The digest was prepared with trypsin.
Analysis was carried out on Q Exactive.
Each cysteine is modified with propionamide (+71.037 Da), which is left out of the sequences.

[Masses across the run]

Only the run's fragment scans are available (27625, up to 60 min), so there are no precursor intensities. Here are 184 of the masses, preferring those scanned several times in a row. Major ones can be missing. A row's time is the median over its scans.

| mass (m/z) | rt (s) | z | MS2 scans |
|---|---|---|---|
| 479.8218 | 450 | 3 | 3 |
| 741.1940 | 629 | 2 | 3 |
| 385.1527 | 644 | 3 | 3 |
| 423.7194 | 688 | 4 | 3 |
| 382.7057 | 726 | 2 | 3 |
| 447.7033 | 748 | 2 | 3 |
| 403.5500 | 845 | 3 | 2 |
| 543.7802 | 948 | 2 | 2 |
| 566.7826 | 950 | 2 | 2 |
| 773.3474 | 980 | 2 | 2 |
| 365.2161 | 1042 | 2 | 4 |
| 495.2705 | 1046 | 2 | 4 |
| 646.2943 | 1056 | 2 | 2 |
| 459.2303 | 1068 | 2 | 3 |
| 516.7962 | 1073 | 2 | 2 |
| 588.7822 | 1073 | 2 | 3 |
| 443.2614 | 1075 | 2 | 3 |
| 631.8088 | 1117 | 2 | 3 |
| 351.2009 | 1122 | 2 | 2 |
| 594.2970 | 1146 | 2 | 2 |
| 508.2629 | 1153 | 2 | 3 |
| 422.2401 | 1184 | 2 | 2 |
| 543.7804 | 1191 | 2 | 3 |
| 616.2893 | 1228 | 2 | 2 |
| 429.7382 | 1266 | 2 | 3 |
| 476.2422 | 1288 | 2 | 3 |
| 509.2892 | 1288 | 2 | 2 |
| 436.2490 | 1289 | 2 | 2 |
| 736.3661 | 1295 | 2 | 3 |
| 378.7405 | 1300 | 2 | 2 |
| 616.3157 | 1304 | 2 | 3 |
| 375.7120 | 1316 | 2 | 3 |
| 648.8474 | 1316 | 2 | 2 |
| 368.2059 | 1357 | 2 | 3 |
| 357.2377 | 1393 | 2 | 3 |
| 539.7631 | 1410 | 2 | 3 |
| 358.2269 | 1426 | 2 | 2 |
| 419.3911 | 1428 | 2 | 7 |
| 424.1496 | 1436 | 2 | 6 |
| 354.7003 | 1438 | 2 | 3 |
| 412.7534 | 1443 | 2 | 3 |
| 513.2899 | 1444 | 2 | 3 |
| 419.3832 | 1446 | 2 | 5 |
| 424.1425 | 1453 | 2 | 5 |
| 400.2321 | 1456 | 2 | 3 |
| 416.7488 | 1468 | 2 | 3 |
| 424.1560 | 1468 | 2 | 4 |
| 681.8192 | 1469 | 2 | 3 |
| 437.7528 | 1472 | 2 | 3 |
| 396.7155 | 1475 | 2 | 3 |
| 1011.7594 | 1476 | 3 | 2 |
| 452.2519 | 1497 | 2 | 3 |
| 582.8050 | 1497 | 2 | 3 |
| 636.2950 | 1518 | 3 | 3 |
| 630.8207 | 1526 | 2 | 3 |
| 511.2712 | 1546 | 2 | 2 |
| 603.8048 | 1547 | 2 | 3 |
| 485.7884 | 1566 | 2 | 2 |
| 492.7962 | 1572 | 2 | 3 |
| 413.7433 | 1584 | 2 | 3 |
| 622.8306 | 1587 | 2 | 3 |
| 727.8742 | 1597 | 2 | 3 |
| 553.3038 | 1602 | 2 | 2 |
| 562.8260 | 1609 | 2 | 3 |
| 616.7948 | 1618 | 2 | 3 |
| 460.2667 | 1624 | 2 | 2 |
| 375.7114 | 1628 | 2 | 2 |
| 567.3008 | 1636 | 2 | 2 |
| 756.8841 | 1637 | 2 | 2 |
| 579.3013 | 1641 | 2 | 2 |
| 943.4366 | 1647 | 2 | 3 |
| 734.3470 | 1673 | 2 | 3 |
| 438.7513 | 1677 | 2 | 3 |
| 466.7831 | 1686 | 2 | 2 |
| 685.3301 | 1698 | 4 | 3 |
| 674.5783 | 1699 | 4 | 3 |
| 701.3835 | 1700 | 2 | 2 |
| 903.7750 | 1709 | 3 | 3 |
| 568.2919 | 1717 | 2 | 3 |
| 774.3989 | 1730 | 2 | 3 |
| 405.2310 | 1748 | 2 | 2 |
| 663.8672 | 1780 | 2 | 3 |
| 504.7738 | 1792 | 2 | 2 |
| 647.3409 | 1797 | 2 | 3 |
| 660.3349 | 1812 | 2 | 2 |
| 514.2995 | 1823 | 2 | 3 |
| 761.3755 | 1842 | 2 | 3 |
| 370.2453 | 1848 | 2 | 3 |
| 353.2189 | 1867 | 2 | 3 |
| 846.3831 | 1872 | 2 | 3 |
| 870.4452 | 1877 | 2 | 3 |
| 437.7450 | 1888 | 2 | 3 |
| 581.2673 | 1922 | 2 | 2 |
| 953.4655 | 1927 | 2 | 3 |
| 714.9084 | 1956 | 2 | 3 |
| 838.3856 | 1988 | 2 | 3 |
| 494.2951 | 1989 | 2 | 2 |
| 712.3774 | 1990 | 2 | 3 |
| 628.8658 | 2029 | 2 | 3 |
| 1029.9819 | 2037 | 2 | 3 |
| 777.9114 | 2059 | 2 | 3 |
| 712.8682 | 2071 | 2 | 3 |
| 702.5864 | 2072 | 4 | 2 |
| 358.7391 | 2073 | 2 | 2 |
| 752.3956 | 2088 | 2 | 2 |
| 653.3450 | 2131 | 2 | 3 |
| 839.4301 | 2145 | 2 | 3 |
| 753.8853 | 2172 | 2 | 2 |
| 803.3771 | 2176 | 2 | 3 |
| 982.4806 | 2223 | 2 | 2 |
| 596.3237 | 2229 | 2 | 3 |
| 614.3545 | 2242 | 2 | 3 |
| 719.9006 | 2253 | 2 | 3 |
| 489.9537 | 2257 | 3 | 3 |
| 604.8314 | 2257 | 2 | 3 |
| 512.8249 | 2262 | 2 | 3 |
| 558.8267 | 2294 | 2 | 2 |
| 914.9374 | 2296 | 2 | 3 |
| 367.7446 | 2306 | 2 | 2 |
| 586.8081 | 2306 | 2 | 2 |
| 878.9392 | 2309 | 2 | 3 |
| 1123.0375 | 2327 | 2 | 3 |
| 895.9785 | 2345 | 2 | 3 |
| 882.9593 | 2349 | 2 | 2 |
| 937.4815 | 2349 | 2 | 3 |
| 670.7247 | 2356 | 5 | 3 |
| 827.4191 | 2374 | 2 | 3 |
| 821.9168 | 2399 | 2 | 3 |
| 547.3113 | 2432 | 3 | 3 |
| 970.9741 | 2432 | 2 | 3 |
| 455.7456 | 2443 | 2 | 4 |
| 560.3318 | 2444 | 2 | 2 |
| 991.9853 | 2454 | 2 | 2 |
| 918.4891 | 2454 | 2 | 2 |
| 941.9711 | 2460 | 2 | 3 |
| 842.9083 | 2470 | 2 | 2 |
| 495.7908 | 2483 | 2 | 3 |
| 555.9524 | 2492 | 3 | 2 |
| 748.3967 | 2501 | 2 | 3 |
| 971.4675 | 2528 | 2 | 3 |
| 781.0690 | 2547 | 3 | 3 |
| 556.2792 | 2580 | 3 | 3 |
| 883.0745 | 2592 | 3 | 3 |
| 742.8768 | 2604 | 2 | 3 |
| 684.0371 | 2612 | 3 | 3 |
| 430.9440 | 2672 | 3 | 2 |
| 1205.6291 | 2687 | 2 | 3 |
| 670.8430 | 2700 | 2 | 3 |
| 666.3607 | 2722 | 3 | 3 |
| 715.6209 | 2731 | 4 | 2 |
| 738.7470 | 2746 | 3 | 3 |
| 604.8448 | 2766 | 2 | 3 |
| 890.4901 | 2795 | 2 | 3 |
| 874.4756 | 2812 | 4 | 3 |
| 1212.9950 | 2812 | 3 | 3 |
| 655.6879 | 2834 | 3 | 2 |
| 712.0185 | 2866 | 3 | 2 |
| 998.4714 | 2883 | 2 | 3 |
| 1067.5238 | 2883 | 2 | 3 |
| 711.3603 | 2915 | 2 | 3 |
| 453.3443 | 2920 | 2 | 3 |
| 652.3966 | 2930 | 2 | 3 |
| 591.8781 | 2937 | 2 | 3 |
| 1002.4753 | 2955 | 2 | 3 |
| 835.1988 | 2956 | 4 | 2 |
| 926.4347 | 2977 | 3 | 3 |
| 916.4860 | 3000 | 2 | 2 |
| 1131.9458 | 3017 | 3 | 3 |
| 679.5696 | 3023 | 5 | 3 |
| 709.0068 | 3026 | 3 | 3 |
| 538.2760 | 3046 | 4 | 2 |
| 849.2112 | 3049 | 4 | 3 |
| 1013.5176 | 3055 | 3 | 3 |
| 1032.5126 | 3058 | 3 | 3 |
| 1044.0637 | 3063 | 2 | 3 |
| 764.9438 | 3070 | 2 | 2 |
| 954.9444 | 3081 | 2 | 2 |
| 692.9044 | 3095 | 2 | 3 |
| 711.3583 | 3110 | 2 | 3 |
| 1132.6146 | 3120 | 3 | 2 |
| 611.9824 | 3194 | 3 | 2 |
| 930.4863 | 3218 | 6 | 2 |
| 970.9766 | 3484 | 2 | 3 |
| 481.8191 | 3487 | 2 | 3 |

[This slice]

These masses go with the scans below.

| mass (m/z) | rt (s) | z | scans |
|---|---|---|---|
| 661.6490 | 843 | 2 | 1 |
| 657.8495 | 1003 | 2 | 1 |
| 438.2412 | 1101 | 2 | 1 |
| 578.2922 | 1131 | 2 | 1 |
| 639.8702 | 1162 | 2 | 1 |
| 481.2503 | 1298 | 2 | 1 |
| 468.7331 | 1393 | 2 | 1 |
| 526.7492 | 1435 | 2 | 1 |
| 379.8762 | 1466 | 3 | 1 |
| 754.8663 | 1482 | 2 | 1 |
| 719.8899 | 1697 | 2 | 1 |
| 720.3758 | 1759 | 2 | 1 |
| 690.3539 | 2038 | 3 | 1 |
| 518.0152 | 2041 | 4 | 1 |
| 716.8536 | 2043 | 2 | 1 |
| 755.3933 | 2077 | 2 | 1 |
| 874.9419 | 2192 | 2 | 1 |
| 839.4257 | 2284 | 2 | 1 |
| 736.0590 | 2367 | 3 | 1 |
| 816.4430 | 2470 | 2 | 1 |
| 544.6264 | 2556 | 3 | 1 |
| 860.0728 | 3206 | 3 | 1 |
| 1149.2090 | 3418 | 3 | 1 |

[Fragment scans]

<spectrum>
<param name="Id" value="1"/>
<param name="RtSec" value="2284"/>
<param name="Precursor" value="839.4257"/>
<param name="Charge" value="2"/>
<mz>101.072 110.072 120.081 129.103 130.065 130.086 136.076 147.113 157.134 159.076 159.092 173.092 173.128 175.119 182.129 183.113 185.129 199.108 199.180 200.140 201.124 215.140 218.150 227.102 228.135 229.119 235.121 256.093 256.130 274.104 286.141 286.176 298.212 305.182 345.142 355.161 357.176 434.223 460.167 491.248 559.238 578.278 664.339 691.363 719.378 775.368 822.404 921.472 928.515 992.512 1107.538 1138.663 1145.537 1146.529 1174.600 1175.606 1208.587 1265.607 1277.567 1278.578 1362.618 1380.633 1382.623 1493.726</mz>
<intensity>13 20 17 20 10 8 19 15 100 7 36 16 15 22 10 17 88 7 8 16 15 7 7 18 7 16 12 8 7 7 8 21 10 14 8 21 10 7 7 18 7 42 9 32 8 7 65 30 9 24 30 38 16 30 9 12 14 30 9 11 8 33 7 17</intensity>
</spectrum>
Best candidate: AILDGTDAVMLSGESAK
Est. probability: 99%
Matched peaks: y1 147.113, y2 218.150, y3 305.182, y4 434.223, y5 491.248, y6 578.278, y7 691.363, y8 822.404, y9 921.472, y10 992.512, y11 1107.538, y12 1208.587, y13 1265.607, y14 1380.633, y15 1493.726, b2 185.129, b3 298.212, y1-H2O 129.103, y1-NH3 130.086, y2-H2O 200.140, y2-NH3 201.124, y14-H2O 1362.618, a2 157.134, int. GT 159.076, int. LD 229.119, int. DGT-H2O 256.093, int. DGT 274.104, int. LDG 286.141, int. GTDA 345.142

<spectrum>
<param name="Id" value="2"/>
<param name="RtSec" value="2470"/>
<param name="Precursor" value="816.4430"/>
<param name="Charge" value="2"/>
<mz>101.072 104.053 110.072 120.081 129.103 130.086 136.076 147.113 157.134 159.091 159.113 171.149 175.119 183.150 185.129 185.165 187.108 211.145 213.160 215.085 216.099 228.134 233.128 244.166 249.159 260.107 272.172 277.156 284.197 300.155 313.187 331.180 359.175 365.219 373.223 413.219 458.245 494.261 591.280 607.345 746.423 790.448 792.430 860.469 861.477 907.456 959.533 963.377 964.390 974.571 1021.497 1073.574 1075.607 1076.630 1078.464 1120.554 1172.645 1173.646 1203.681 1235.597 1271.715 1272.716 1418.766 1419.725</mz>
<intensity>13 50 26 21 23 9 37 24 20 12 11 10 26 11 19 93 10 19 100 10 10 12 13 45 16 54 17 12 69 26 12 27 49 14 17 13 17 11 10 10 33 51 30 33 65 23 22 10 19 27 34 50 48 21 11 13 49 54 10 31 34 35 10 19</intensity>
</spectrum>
Best candidate: VIAIDVNDGQLEFAK
Est. probability: 90%
Matched peaks: y1 147.113, y3 365.219, y4 494.261, y5 607.345, y7 792.430, y8 907.456, y9 1021.497, y10 1120.554, y11 1235.597, y13 1419.725, b2 213.160, b3 284.197, y1-H2O 129.103, y1-NH3 130.086, a2 185.165, int. AID 300.155, imm Q 101.072, imm F 120.081

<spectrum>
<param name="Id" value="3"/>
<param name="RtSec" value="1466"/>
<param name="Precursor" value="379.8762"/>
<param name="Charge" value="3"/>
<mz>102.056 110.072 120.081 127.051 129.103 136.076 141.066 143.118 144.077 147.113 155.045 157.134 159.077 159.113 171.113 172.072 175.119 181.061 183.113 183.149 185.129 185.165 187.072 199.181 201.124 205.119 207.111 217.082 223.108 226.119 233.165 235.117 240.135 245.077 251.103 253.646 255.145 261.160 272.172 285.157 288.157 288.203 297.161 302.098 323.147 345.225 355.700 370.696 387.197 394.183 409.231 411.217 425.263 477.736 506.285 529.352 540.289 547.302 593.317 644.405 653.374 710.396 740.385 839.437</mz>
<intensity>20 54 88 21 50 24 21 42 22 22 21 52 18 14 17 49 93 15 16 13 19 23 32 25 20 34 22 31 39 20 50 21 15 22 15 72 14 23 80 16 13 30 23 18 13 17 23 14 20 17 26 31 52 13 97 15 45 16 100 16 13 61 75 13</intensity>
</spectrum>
Best candidate: NGIIFSPHPR
Est. probability: 99%
Matched peaks: y1 175.119, y2 272.172, y3 409.231, y3++ 205.119, y4 506.285, y4++ 253.646, y5 593.317, y5++ 297.161, y6 740.385, y6++ 370.696, b2 172.072, b3 285.157, y2-NH3 255.145, y5-H2O++ 288.157, b2-NH3 155.045, a2 144.077, int. GI-CO 143.118, int. GI 171.113, int. IF-CO 233.165, int. PH 235.117, int. IF 261.160, imm H 110.072, imm F 120.081
Likely interfering peptide: LADEGLDHLR (3+, m/z 380.20): b2 185.129, y2 288.203, y3 425.263, y4 540.289, y5 653.374, y6 710.396, y7 839.437

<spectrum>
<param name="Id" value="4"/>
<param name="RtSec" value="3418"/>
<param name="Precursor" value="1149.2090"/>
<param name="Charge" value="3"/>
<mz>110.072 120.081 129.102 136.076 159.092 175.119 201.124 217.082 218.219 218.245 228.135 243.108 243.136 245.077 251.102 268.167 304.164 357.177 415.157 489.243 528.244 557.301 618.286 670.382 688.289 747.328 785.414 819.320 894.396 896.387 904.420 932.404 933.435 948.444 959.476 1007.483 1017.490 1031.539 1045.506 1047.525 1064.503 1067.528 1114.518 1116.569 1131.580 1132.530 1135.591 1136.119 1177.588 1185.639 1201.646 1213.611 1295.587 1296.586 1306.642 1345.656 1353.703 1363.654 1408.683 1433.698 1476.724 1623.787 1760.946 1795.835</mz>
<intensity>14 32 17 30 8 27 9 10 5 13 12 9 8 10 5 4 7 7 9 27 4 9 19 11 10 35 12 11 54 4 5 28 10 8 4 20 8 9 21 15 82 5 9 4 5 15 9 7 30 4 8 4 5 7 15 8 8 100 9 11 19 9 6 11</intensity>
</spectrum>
Best candidate: DEEGKEMILSYLNQGDFIGELGLFEEGQER
Est. probability: 99%
Matched peaks: y1 175.119, y2 304.164, y4 489.243, y5 618.286, y6 747.328, y7 894.396, y8 1007.483, y9 1064.503, y10 1177.588, y11 1306.642, y12 1363.654, y13 1476.724, y14 1623.787, y16 1795.835, b2 245.077, b6 688.289, b7 819.320, b8 932.404, b10 1132.530, b11 1295.587, b12 1408.683, y12-H2O 1345.656, b10-H2O 1114.518, a2 217.082, int. LS 201.124, int. LN 228.135, int. NQ 243.108, int. EL 243.136, int. SY 251.102, int. GELG 357.177, int. NQGD 415.157, imm F 120.081, imm Y 136.076

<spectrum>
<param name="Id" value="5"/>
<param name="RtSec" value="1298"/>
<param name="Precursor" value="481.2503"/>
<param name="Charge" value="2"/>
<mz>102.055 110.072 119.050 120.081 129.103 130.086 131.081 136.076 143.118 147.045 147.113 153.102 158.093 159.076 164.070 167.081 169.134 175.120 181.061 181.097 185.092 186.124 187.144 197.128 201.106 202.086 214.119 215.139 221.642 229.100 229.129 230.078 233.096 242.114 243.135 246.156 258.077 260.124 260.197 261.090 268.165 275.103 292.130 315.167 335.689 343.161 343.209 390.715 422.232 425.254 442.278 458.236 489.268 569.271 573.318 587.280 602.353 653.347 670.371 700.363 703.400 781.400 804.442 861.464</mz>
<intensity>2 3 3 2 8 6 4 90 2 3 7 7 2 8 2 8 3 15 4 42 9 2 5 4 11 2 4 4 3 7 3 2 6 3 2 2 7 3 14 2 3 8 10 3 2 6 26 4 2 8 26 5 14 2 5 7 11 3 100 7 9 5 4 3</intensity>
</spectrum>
Best candidate: YQPMPVAR
Est. probability: 99%
Matched peaks: y1 175.120, y2 246.156, y4 442.278, y4++ 221.642, y5 573.318, y6 670.371, y6++ 335.689, b2 292.130, y1-NH3 158.093, y2-NH3 229.129, y4-NH3 425.254, y6-NH3 653.347, y7-NH3 781.400, b2-NH3 275.103, int. PV-CO 169.134, int. PV 197.128, int. PM-CO 201.106, int. PM 229.100, int. PVA 268.165, imm Y 136.076

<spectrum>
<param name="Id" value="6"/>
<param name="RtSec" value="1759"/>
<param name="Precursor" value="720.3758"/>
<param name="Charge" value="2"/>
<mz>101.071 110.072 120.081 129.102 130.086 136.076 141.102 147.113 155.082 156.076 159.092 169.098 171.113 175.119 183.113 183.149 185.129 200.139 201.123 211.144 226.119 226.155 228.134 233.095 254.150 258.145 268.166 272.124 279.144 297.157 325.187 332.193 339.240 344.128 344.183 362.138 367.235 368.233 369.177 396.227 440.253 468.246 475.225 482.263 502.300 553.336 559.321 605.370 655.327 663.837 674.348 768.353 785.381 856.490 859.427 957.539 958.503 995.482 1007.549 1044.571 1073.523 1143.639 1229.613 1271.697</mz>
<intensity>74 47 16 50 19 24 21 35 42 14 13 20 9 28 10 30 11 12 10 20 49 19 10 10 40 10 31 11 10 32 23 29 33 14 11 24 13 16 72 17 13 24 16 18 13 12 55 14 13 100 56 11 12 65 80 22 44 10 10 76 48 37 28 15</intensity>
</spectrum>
Best candidate: LPGVDVGQN[+0.9840]GGLGQK
Est. probability: 99%
Matched peaks: y1 147.113, y3 332.193, y5 502.300, y6 559.321, y7 674.348, y9 859.427, y10 958.503, y11 1073.523, y13 1229.613, y14++ 663.837, b2 211.144, b3 268.166, b4 367.235, b5 482.263, b11 995.482, y1-H2O 129.102, y1-NH3 130.086, y2-NH3 258.145, y8-NH3 785.381, y14-NH3++ 655.327, a2 183.149, a4 339.240, int. GGL 228.134, int. PGV 254.150, int. GVD 272.124, int. PGVD 369.177, int. PGVDV 468.246, imm Q 101.071

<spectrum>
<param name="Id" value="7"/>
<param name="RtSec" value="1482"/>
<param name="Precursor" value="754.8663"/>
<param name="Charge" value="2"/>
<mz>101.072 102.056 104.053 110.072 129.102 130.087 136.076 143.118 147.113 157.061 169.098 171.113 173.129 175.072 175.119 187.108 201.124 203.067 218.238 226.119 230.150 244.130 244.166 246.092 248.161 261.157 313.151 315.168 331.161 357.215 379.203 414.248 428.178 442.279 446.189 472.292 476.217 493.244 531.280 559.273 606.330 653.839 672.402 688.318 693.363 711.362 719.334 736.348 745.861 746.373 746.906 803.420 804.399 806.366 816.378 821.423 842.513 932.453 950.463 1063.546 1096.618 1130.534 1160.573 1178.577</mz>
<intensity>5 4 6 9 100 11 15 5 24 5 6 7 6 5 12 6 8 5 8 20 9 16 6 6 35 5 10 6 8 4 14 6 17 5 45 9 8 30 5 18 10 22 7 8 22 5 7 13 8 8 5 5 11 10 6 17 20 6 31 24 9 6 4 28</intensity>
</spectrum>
Best candidate: SDKDLEQSINMTK
Est. probability: 99%
Matched peaks: y1 147.113, y2 248.161, y3 379.203, y4 493.244, y5 606.330, y6 693.363, y7 821.423, y8 950.463, y9 1063.546, y10 1178.577, y11++ 653.839, b2 203.067, b3 331.161, b4 446.189, b5 559.273, b6 688.318, b7 816.378, b10 1130.534, y1-H2O 129.102, y1-NH3 130.087, y2-H2O 230.150, y4-NH3 476.217, y7-H2O 803.420, y7-NH3 804.399, y8-H2O 932.453, y10-H2O 1160.573, b3-H2O 313.151, b4-H2O 428.178, a2 175.072, a5 531.280, prec-H2O++ 745.861, int. SI-CO 173.129, int. SI 201.124, int. DK 244.130, int. NM 246.092, int. SIN 315.168, int. KDL 357.215, imm Q 101.072, imm E 102.056, imm M 104.053

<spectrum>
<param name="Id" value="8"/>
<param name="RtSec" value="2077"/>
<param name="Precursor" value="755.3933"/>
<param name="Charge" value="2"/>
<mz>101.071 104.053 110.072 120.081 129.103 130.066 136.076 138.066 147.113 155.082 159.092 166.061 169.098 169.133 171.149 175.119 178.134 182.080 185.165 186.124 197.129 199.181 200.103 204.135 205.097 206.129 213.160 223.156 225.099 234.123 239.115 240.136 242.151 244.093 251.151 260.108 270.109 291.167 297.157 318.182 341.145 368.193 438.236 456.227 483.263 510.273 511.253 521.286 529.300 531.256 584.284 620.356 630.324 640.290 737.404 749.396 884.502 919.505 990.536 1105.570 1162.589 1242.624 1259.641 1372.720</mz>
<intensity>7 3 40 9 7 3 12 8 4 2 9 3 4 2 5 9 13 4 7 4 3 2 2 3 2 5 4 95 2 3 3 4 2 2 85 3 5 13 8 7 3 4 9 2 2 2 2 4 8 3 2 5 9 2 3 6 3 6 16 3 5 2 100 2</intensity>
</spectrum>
Best candidate: HLPGDAGIEVAFAGR
Est. probability: 99%
Matched peaks: y1 175.119, y5 521.286, y6 620.356, y7 749.396, y9 919.505, y10 990.536, y11 1105.570, y12 1162.589, y13 1259.641, y13++ 630.324, y14 1372.720, b2 251.151, y13-NH3 1242.624, a2 223.156, int. PG 155.082, int. AGI 242.151, int. GDA 244.093, int. PGD 270.109, int. VAF 318.182, int. PGDA 341.145, int. PGDAGI 511.253, imm H 110.072, imm F 120.081

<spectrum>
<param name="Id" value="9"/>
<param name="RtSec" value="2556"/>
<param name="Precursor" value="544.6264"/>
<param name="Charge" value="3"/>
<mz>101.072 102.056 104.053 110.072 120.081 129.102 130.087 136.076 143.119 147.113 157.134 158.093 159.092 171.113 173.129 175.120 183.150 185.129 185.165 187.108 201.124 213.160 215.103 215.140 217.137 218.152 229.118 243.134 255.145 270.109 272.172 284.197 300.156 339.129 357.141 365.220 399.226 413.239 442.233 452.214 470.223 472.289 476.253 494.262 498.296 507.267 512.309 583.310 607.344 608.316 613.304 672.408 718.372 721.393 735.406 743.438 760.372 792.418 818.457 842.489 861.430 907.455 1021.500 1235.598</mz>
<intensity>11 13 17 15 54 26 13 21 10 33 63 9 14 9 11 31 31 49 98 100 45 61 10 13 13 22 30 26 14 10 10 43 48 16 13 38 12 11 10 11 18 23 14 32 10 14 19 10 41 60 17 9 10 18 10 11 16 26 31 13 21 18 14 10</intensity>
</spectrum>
The same neutral mass as scan 2, at another charge. The peaks in common include that scan's b3, y1, y3, y4, y5, y8, y9 and y11.
Best candidate: VIAIDVNDGQLEFAK
Est. probability: 99%
Matched peaks: y1 147.113, y2 218.152, y3 365.220, y4 494.262, y5 607.344, y6 735.406, y8 907.455, y9 1021.500, y11 1235.598, b2 213.160, b3 284.197, b5 512.309, y1-H2O 129.102, y1-NH3 130.087, y2-NH3 201.124, y4-H2O 476.253, y6-NH3 718.372, a2 185.165, int. AID 300.156, int. AIDV 399.226, int. IAID 413.239, int. IDVN 442.233, imm Q 101.072, imm E 102.056, imm F 120.081

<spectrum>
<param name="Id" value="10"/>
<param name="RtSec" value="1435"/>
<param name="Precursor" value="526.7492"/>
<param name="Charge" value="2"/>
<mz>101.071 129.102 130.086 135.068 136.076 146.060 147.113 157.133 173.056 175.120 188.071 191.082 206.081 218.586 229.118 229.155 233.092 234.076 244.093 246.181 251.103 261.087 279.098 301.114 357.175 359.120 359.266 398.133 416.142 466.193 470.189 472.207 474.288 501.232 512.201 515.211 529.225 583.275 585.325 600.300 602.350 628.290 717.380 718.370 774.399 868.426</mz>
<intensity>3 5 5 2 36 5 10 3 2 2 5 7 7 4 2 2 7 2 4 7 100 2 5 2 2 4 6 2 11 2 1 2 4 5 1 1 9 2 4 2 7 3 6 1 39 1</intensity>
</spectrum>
Best candidate: DYGDQDLVK
Est. probability: 99%
Matched peaks: y1 147.113, y2 246.181, y3 359.266, y4 474.288, y5 602.350, y6 717.380, y7 774.399, b2 279.098, y1-H2O 129.102, y1-NH3 130.086, y2-NH3 229.155, y5-NH3 585.325, b2-H2O 261.087, a2 251.103, int. GD 173.056, int. DL 229.118, int. DQ 244.093, int. GDQ 301.114, int. QDL 357.175, int. DQD 359.120, int. GDQD 416.142, int. DQDL 472.207, imm Q 101.071, imm Y 136.076

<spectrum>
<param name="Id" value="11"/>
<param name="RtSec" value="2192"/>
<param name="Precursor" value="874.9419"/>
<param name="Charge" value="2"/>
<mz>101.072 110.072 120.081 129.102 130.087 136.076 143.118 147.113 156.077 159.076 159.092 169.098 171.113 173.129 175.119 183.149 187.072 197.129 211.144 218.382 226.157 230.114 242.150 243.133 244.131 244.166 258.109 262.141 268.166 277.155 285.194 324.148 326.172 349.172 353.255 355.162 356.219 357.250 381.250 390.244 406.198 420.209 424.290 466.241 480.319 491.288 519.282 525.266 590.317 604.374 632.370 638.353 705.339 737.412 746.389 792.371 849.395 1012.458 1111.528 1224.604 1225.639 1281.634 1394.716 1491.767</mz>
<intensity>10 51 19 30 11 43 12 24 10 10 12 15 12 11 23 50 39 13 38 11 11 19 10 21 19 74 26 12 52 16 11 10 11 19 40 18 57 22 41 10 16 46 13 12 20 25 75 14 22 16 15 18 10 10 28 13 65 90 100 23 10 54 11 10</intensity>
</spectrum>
Best candidate: GEAPLGIVYGSDAVASDK
Est. probability: 99%
Matched peaks: y1 147.113, y2 262.141, y3 349.172, y4 420.209, y5 519.282, y6 590.317, y7 705.339, y8 792.371, y9 849.395, y10 1012.458, y11 1111.528, y12 1224.604, y13 1281.634, y14 1394.716, y15 1491.767, y15++ 746.389, b2 187.072, b3 258.109, b4 355.162, b6 525.266, b7 638.353, b8 737.412, y1-H2O 129.102, y1-NH3 130.087, y2-H2O 244.131, a2 159.076, a3 230.114, int. LG-CO 143.118, int. AP 169.098, int. LG 171.113, int. PL-CO 183.149, int. PL 211.144, int. AVA 242.150, int. PLG 268.166, int. PLGI 381.250, int. PLGIV 480.319, imm Y 136.076

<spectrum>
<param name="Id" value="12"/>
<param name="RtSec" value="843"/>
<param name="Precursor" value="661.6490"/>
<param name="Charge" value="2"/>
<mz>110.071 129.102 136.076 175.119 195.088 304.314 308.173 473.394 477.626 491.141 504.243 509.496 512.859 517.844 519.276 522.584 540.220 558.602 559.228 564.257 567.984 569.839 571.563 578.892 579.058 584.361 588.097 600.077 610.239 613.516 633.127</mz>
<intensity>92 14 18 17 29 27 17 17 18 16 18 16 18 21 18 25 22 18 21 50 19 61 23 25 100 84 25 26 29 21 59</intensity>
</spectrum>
Best candidate: no peptide assigned

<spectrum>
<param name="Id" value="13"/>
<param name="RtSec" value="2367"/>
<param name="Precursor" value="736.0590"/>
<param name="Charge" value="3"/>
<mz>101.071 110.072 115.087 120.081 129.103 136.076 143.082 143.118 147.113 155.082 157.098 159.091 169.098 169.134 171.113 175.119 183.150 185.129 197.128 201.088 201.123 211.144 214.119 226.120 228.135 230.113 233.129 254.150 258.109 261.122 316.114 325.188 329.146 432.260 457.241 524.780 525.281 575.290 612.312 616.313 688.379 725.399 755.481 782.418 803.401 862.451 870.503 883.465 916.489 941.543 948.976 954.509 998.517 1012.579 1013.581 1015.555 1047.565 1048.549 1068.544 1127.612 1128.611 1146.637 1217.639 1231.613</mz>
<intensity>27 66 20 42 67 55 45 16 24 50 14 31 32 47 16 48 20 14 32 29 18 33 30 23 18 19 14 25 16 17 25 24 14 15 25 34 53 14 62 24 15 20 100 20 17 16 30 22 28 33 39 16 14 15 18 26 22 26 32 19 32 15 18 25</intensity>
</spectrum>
Best candidate: IPVCGIIAHYNATGLPAGPDR
Est. probability: 90%
Matched peaks: y1 175.119, y6 612.312, y7 725.399, y8 782.418, y9 883.465, y10 954.509, y11 1068.544, y12 1231.613, y12++ 616.313, y18++ 948.976, y19++ 998.517, b2 211.144, a2 183.150, int. PAG 226.120, int. ATG 230.113, imm H 110.072, imm Y 136.076

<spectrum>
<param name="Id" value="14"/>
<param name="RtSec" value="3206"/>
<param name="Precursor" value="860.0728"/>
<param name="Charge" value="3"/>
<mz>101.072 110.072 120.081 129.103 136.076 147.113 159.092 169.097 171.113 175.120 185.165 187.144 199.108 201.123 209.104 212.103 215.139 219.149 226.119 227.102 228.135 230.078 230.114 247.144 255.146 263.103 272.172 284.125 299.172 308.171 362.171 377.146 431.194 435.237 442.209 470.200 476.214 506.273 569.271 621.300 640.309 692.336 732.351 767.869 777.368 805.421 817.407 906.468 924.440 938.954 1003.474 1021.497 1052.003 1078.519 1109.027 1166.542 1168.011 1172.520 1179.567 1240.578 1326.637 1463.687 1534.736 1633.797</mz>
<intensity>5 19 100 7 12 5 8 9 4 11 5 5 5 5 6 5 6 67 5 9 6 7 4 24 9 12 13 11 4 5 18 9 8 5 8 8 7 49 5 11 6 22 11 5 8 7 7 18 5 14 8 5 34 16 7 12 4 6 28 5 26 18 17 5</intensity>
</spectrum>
Best candidate: VFDNPEGWVAHFTGDTIADAYPR
Est. probability: 99%
Matched peaks: y1 175.120, y2 272.172, y3 435.237, y4 506.273, y5 621.300, y6 692.336, y7 805.421, y8 906.468, y9 1021.497, y10 1078.519, y11 1179.567, y12 1326.637, y13 1463.687, y13++ 732.351, y14 1534.736, y14++ 767.869, y15 1633.797, y15++ 817.407, y17++ 938.954, y18++ 1003.474, y19++ 1052.003, y20++ 1109.027, y21++ 1166.542, b2 247.144, b3 362.171, b4 476.214, y2-NH3 255.146, a2 219.149, int. VA 171.113, int. TI-CO 187.144, int. PE-CO 199.108, int. AH 209.104, int. NP 212.103, int. TI 215.139, int. PE 227.102, int. DN 230.078, int. FD 263.103, int. PEG 284.125, int. VAH 308.171, int. FDN 377.146, int. PEGWV 569.271, int. PEGWVA 640.309, imm H 110.072, imm F 120.081, imm Y 136.076, imm W 159.092

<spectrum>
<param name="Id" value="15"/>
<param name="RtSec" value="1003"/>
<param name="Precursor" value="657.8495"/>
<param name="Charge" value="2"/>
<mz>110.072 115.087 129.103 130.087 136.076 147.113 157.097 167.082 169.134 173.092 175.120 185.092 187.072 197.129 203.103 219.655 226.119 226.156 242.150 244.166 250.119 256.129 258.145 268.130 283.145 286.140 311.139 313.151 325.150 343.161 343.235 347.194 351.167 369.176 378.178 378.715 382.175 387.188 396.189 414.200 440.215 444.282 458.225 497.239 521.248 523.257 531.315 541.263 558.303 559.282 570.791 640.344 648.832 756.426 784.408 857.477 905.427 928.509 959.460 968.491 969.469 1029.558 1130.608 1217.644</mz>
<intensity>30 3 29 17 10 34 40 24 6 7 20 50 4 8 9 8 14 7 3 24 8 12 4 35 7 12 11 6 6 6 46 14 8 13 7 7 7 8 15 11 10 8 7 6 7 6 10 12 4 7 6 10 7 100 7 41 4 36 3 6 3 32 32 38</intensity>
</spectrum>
Best candidate: PSTTATPQSTPVK
Est. probability: 99%
Matched peaks: y1 147.113, y3 343.235, y4 444.282, y5 531.315, y7 756.426, y7++ 378.715, y8 857.477, y9 928.509, y10 1029.558, y11 1130.608, y12 1217.644, b2 185.092, b3 286.140, b4 387.188, b5 458.225, y1-H2O 129.103, y1-NH3 130.087, b2-H2O 167.082, b3-H2O 268.130, b4-H2O 369.176, b5-H2O 440.215, b6-H2O 541.263, a2 157.097, a3 258.145, int. PV-CO 169.134, int. TA 173.092, int. PV 197.129, int. TT 203.103, int. PQ 226.119, int. PQS 313.151, int. TPQS 414.200

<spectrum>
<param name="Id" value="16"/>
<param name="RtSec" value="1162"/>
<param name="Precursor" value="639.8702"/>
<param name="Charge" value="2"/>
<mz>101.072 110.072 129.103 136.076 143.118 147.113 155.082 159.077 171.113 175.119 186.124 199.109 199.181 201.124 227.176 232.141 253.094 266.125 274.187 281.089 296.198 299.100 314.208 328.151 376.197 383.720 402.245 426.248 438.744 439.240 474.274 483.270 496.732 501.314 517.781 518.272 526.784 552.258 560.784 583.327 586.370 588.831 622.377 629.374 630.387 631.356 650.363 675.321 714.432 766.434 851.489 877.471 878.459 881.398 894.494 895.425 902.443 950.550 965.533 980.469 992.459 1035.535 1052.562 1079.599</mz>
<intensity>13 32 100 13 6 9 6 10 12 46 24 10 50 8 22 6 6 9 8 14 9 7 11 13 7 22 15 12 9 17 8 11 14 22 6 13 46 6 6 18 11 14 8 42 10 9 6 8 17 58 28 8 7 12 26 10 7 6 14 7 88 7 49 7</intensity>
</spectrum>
Best candidate: LLSAQHQVQVR
Est. probability: 99%
Matched peaks: y1 175.119, y2 274.187, y3 402.245, y4 501.314, y5 629.374, y6 766.434, y6++ 383.720, y7 894.494, y8 965.533, y8++ 483.270, y9 1052.562, y9++ 526.784, y10++ 583.327, b2 227.176, b3 314.208, b6 650.363, y7-NH3 877.471, y9-NH3 1035.535, y9-H2O++ 517.781, y9-NH3++ 518.272, b3-H2O 296.198, a2 199.181, prec-NH3++ 631.356, int. SA 159.077, int. LS 201.124, int. QH 266.125, imm Q 101.072, imm H 110.072
Likely interfering peptide: TPEVHQALVQR (2+, m/z 639.35): b2 199.109, b3 328.151, y5 586.370, y6 714.432, y7 851.489, y8 950.550, y9 1079.599

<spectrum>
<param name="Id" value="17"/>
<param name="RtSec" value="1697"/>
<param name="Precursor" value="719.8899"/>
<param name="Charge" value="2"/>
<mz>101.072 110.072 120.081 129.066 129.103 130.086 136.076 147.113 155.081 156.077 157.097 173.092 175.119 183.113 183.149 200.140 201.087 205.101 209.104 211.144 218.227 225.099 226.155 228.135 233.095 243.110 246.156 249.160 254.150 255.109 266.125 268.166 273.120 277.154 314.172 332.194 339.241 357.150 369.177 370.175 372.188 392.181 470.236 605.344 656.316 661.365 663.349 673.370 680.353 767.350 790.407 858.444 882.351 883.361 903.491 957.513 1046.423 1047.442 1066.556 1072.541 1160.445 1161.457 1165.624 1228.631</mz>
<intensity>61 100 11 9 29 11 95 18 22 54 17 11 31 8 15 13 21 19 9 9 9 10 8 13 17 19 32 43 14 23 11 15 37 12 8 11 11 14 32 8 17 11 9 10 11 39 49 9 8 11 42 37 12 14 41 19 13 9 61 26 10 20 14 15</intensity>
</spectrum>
Against scan 6, the neutral mass is about 0.97 Da lighter. The peaks in common include scan 6's b2, b3, y1 and y3. Moved by the same mass: scan 6's y7 to 673.370, y9 to 858.444, y10 to 957.513, y11 to 1072.541, y13 to 1228.631.
Best candidate: LPGVDVGQNGGLGQK
Est. probability: 99%
Matched peaks: y1 147.113, y3 332.194, y7 673.370, y9 858.444, y10 957.513, y11 1072.541, y13 1228.631, y14++ 663.349, b2 211.144, b3 268.166, y1-H2O 129.103, y1-NH3 130.086, a2 183.149, imm Q 101.072
Likely interfering peptide: GSQVYIEGSLQTR (2+, m/z 719.37): y1 175.119, b3 273.120, b4 372.188, y6 661.365, y7 790.407, y8 903.491, y9 1066.556, y10 1165.624

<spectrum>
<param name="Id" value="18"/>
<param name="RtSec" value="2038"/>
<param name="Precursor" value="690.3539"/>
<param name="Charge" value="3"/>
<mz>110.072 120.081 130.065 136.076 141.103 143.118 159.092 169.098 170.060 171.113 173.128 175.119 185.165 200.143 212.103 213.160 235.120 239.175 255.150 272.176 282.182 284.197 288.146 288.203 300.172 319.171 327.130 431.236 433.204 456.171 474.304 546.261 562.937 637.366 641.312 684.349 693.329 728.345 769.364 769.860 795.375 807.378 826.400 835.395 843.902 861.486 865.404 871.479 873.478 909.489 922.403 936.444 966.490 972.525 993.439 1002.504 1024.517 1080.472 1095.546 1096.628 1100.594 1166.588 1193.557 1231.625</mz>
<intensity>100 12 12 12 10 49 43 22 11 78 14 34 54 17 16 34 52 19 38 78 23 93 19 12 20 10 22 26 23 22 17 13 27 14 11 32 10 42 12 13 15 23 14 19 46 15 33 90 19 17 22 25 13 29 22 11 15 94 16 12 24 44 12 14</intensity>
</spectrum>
Best candidate: HPALILMDELAHSNAHGSR
Est. probability: 98%
Matched peaks: y1 175.119, y3 319.171, y6 641.312, y7 728.345, y8 865.404, y8++ 433.204, y9 936.444, y14++ 769.364, y18++ 966.490, b2 235.120, b3-H2O 288.146, b9-H2O 1002.504, prec-H2O+++ 684.349, int. PAL 282.182, imm H 110.072, y14++ isotope 769.860
Likely interfering peptide: AVIVPNDEMQTPHYSVLR (3+, m/z 690.35): b2 171.113, b3 284.197, y2 288.203, y4 474.304, y5 637.366, y7 871.479, y8 972.525, y10 1231.625

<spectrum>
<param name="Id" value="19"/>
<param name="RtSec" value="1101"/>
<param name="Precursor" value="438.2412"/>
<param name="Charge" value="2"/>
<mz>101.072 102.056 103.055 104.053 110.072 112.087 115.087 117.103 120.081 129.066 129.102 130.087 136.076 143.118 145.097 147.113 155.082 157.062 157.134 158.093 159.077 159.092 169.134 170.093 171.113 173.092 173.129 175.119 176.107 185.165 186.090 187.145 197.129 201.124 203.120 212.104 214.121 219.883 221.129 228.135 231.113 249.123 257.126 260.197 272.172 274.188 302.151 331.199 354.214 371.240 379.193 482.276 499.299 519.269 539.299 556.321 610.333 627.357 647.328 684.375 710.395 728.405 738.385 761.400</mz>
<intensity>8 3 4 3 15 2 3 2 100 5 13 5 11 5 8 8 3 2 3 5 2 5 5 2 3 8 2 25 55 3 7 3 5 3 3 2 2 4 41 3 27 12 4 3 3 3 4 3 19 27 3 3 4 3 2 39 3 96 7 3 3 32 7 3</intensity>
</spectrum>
Best candidate: FTAGQPVR
Est. probability: 99%
Matched peaks: y1 175.119, y2 274.188, y3 371.240, y4 499.299, y5 556.321, y6 627.357, y7 728.405, b2 249.123, y1-NH3 158.093, y3-NH3 354.214, y4-NH3 482.276, y5-NH3 539.299, y6-NH3 610.333, y7-H2O 710.395, b2-H2O 231.113, b3-H2O 302.151, a2 221.129, int. AG 129.066, int. TA-CO 145.097, int. TA-H2O 155.082, int. PV-CO 169.134, int. TA 173.092, int. PV 197.129, int. AGQ 257.126, imm Q 101.072, imm R-NH3 112.087, imm F 120.081

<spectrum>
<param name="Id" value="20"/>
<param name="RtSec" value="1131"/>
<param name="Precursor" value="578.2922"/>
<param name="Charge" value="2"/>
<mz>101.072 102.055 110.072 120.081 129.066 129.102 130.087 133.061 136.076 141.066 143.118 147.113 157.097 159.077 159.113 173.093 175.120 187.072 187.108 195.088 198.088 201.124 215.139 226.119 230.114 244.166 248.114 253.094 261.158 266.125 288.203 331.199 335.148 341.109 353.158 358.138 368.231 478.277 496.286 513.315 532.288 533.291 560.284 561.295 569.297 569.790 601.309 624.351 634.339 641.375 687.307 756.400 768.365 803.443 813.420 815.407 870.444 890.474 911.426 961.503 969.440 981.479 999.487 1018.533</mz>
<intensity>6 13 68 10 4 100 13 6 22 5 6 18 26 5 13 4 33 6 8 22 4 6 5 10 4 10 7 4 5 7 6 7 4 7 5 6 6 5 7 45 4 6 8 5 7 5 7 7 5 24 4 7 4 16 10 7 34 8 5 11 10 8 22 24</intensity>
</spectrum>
Best candidate: GVEGGDQPQIR
Est. probability: 99%
Matched peaks: y1 175.120, y2 288.203, y4 513.315, y5 641.375, y6 756.400, y7 813.420, y8 870.444, y9 999.487, b2 157.097, y4-NH3 496.286, y5-NH3 624.351, a2 129.102, int. EG-CO 159.077, int. EG 187.072, int. QP 226.119, int. GGDQ 358.138, imm Q 101.072, imm E 102.055

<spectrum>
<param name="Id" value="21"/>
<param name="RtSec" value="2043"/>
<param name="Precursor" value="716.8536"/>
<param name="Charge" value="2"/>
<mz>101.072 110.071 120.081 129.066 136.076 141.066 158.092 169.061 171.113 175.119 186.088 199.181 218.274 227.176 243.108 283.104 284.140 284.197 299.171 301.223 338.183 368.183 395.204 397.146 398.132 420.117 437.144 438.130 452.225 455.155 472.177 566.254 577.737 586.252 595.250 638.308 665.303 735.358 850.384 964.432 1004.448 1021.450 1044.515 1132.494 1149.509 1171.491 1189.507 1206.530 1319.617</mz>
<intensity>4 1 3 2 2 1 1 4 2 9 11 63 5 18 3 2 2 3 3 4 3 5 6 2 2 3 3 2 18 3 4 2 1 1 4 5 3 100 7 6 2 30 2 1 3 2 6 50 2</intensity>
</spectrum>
Best candidate: LIGQGNDPWGGYR
Est. probability: 99%
Matched peaks: y1 175.119, y2 338.183, y3 395.204, y4 452.225, y5 638.308, y6 735.358, y6++ 368.183, y7 850.384, y8 964.432, y9 1021.450, y10 1149.509, y11 1206.530, y12 1319.617, b2 227.176, b3 284.197, y1-NH3 158.092, y10-H2O++ 566.254, y11-NH3 1189.507, y11-NH3++ 595.250, a2 199.181, int. IG 171.113, int. GQ 186.088, int. GQG 243.108, int. PW 284.140, int. IGQ 299.171, imm Q 101.072, imm Y 136.076

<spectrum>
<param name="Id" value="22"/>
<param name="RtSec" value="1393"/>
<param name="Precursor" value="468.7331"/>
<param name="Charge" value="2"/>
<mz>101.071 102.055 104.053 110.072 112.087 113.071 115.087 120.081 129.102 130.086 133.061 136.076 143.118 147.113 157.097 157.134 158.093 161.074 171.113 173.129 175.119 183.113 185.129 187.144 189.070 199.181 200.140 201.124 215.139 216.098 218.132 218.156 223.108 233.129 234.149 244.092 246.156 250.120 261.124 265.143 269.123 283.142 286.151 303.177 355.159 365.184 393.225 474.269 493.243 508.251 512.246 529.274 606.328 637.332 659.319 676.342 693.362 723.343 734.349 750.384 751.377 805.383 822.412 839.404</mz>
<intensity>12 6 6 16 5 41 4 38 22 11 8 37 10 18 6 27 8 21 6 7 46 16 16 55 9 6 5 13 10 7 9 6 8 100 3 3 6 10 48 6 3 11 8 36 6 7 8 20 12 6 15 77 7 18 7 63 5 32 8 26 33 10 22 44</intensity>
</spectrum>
Best candidate: PYFPEQR
Est. probability: 98%
Matched peaks: y1 175.119, y2 303.177, y4 529.274, y4++ 265.143, y5 676.342, y6 839.404, b2 261.124, y1-NH3 158.093, y2-NH3 286.151, y4-NH3 512.246, y5-NH3 659.319, a2 233.129, int. PEQ 355.159, imm Q 101.071, imm E 102.055, imm R-NH3 112.087, imm F 120.081, imm Y 136.076

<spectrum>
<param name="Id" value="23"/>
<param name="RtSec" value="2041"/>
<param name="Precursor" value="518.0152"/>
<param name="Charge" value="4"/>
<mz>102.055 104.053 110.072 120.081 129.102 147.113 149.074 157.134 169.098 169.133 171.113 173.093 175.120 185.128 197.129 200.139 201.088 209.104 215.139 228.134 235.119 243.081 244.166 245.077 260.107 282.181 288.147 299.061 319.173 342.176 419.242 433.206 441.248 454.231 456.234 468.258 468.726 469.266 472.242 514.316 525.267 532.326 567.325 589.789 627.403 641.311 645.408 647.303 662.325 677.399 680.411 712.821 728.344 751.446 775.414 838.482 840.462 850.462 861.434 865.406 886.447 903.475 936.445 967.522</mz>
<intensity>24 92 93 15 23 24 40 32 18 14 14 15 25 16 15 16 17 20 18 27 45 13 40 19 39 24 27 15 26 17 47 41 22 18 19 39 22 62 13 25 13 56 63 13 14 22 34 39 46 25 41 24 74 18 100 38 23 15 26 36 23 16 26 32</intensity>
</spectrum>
Same neutral mass as scan 18, in a different charge state and at about the same time. Recurring here: that scan's b2, y1, y3, y6, y7, y8, y8++ and y9.
Best candidate: HPALILMDELAHSNAHGSR
Est. probability: 99%
Matched peaks: y1 175.120, y3 319.173, y4 456.234, y6 641.311, y7 728.344, y8 865.406, y8++ 433.206, y9 936.445, y9++ 468.726, y10++ 525.267, y11++ 589.789, y12++ 647.303, y13++ 712.821, b2 235.119, b4 419.242, b5 532.326, b6 645.408, b3-H2O 288.147, b5-H2O 514.316, b6-H2O 627.403, int. AL-CO 157.134, int. PA 169.098, int. AL 185.128, int. AH 209.104, int. DE 245.077, int. PAL 282.181, imm E 102.055, imm M 104.053, imm H 110.072
Likely interfering peptide: LGTAEIESALVSHPK (3+, m/z 517.95): y1 147.113, b2 171.113, y2 244.166, y4 468.258, b5 472.242, y5 567.325, y6 680.411, y7 751.446, y8 838.482, y9 967.522

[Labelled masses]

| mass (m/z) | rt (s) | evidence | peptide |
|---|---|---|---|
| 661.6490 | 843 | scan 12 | not assigned |
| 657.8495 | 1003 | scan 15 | PSTTATPQSTPVK |
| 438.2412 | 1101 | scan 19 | FTAGQPVR |
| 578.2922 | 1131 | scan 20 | GVEGGDQPQIR |
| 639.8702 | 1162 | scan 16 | LLSAQHQVQVR |
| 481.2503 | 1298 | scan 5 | YQPMPVAR |
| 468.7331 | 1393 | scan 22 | PYFPEQR |
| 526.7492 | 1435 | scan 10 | DYGDQDLVK |
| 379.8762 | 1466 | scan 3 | NGIIFSPHPR |
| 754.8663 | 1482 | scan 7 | SDKDLEQSINMTK |
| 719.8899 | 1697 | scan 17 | LPGVDVGQNGGLGQK |
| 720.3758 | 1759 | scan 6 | LPGVDVGQN[+0.9840]GGLGQK |
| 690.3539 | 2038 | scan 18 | HPALILMDELAHSNAHGSR |
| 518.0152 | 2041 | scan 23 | HPALILMDELAHSNAHGSR |
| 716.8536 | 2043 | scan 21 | LIGQGNDPWGGYR |
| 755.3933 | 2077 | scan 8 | HLPGDAGIEVAFAGR |
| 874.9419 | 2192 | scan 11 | GEAPLGIVYGSDAVASDK |
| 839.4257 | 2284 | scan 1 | AILDGTDAVMLSGESAK |
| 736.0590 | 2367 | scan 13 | IPVCGIIAHYNATGLPAGPDR |
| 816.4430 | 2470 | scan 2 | VIAIDVNDGQLEFAK |
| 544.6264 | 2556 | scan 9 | VIAIDVNDGQLEFAK |
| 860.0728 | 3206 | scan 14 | VFDNPEGWVAHFTGDTIADAYPR |
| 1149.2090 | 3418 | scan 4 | DEEGKEMILSYLNQGDFIGELGLFEEGQER |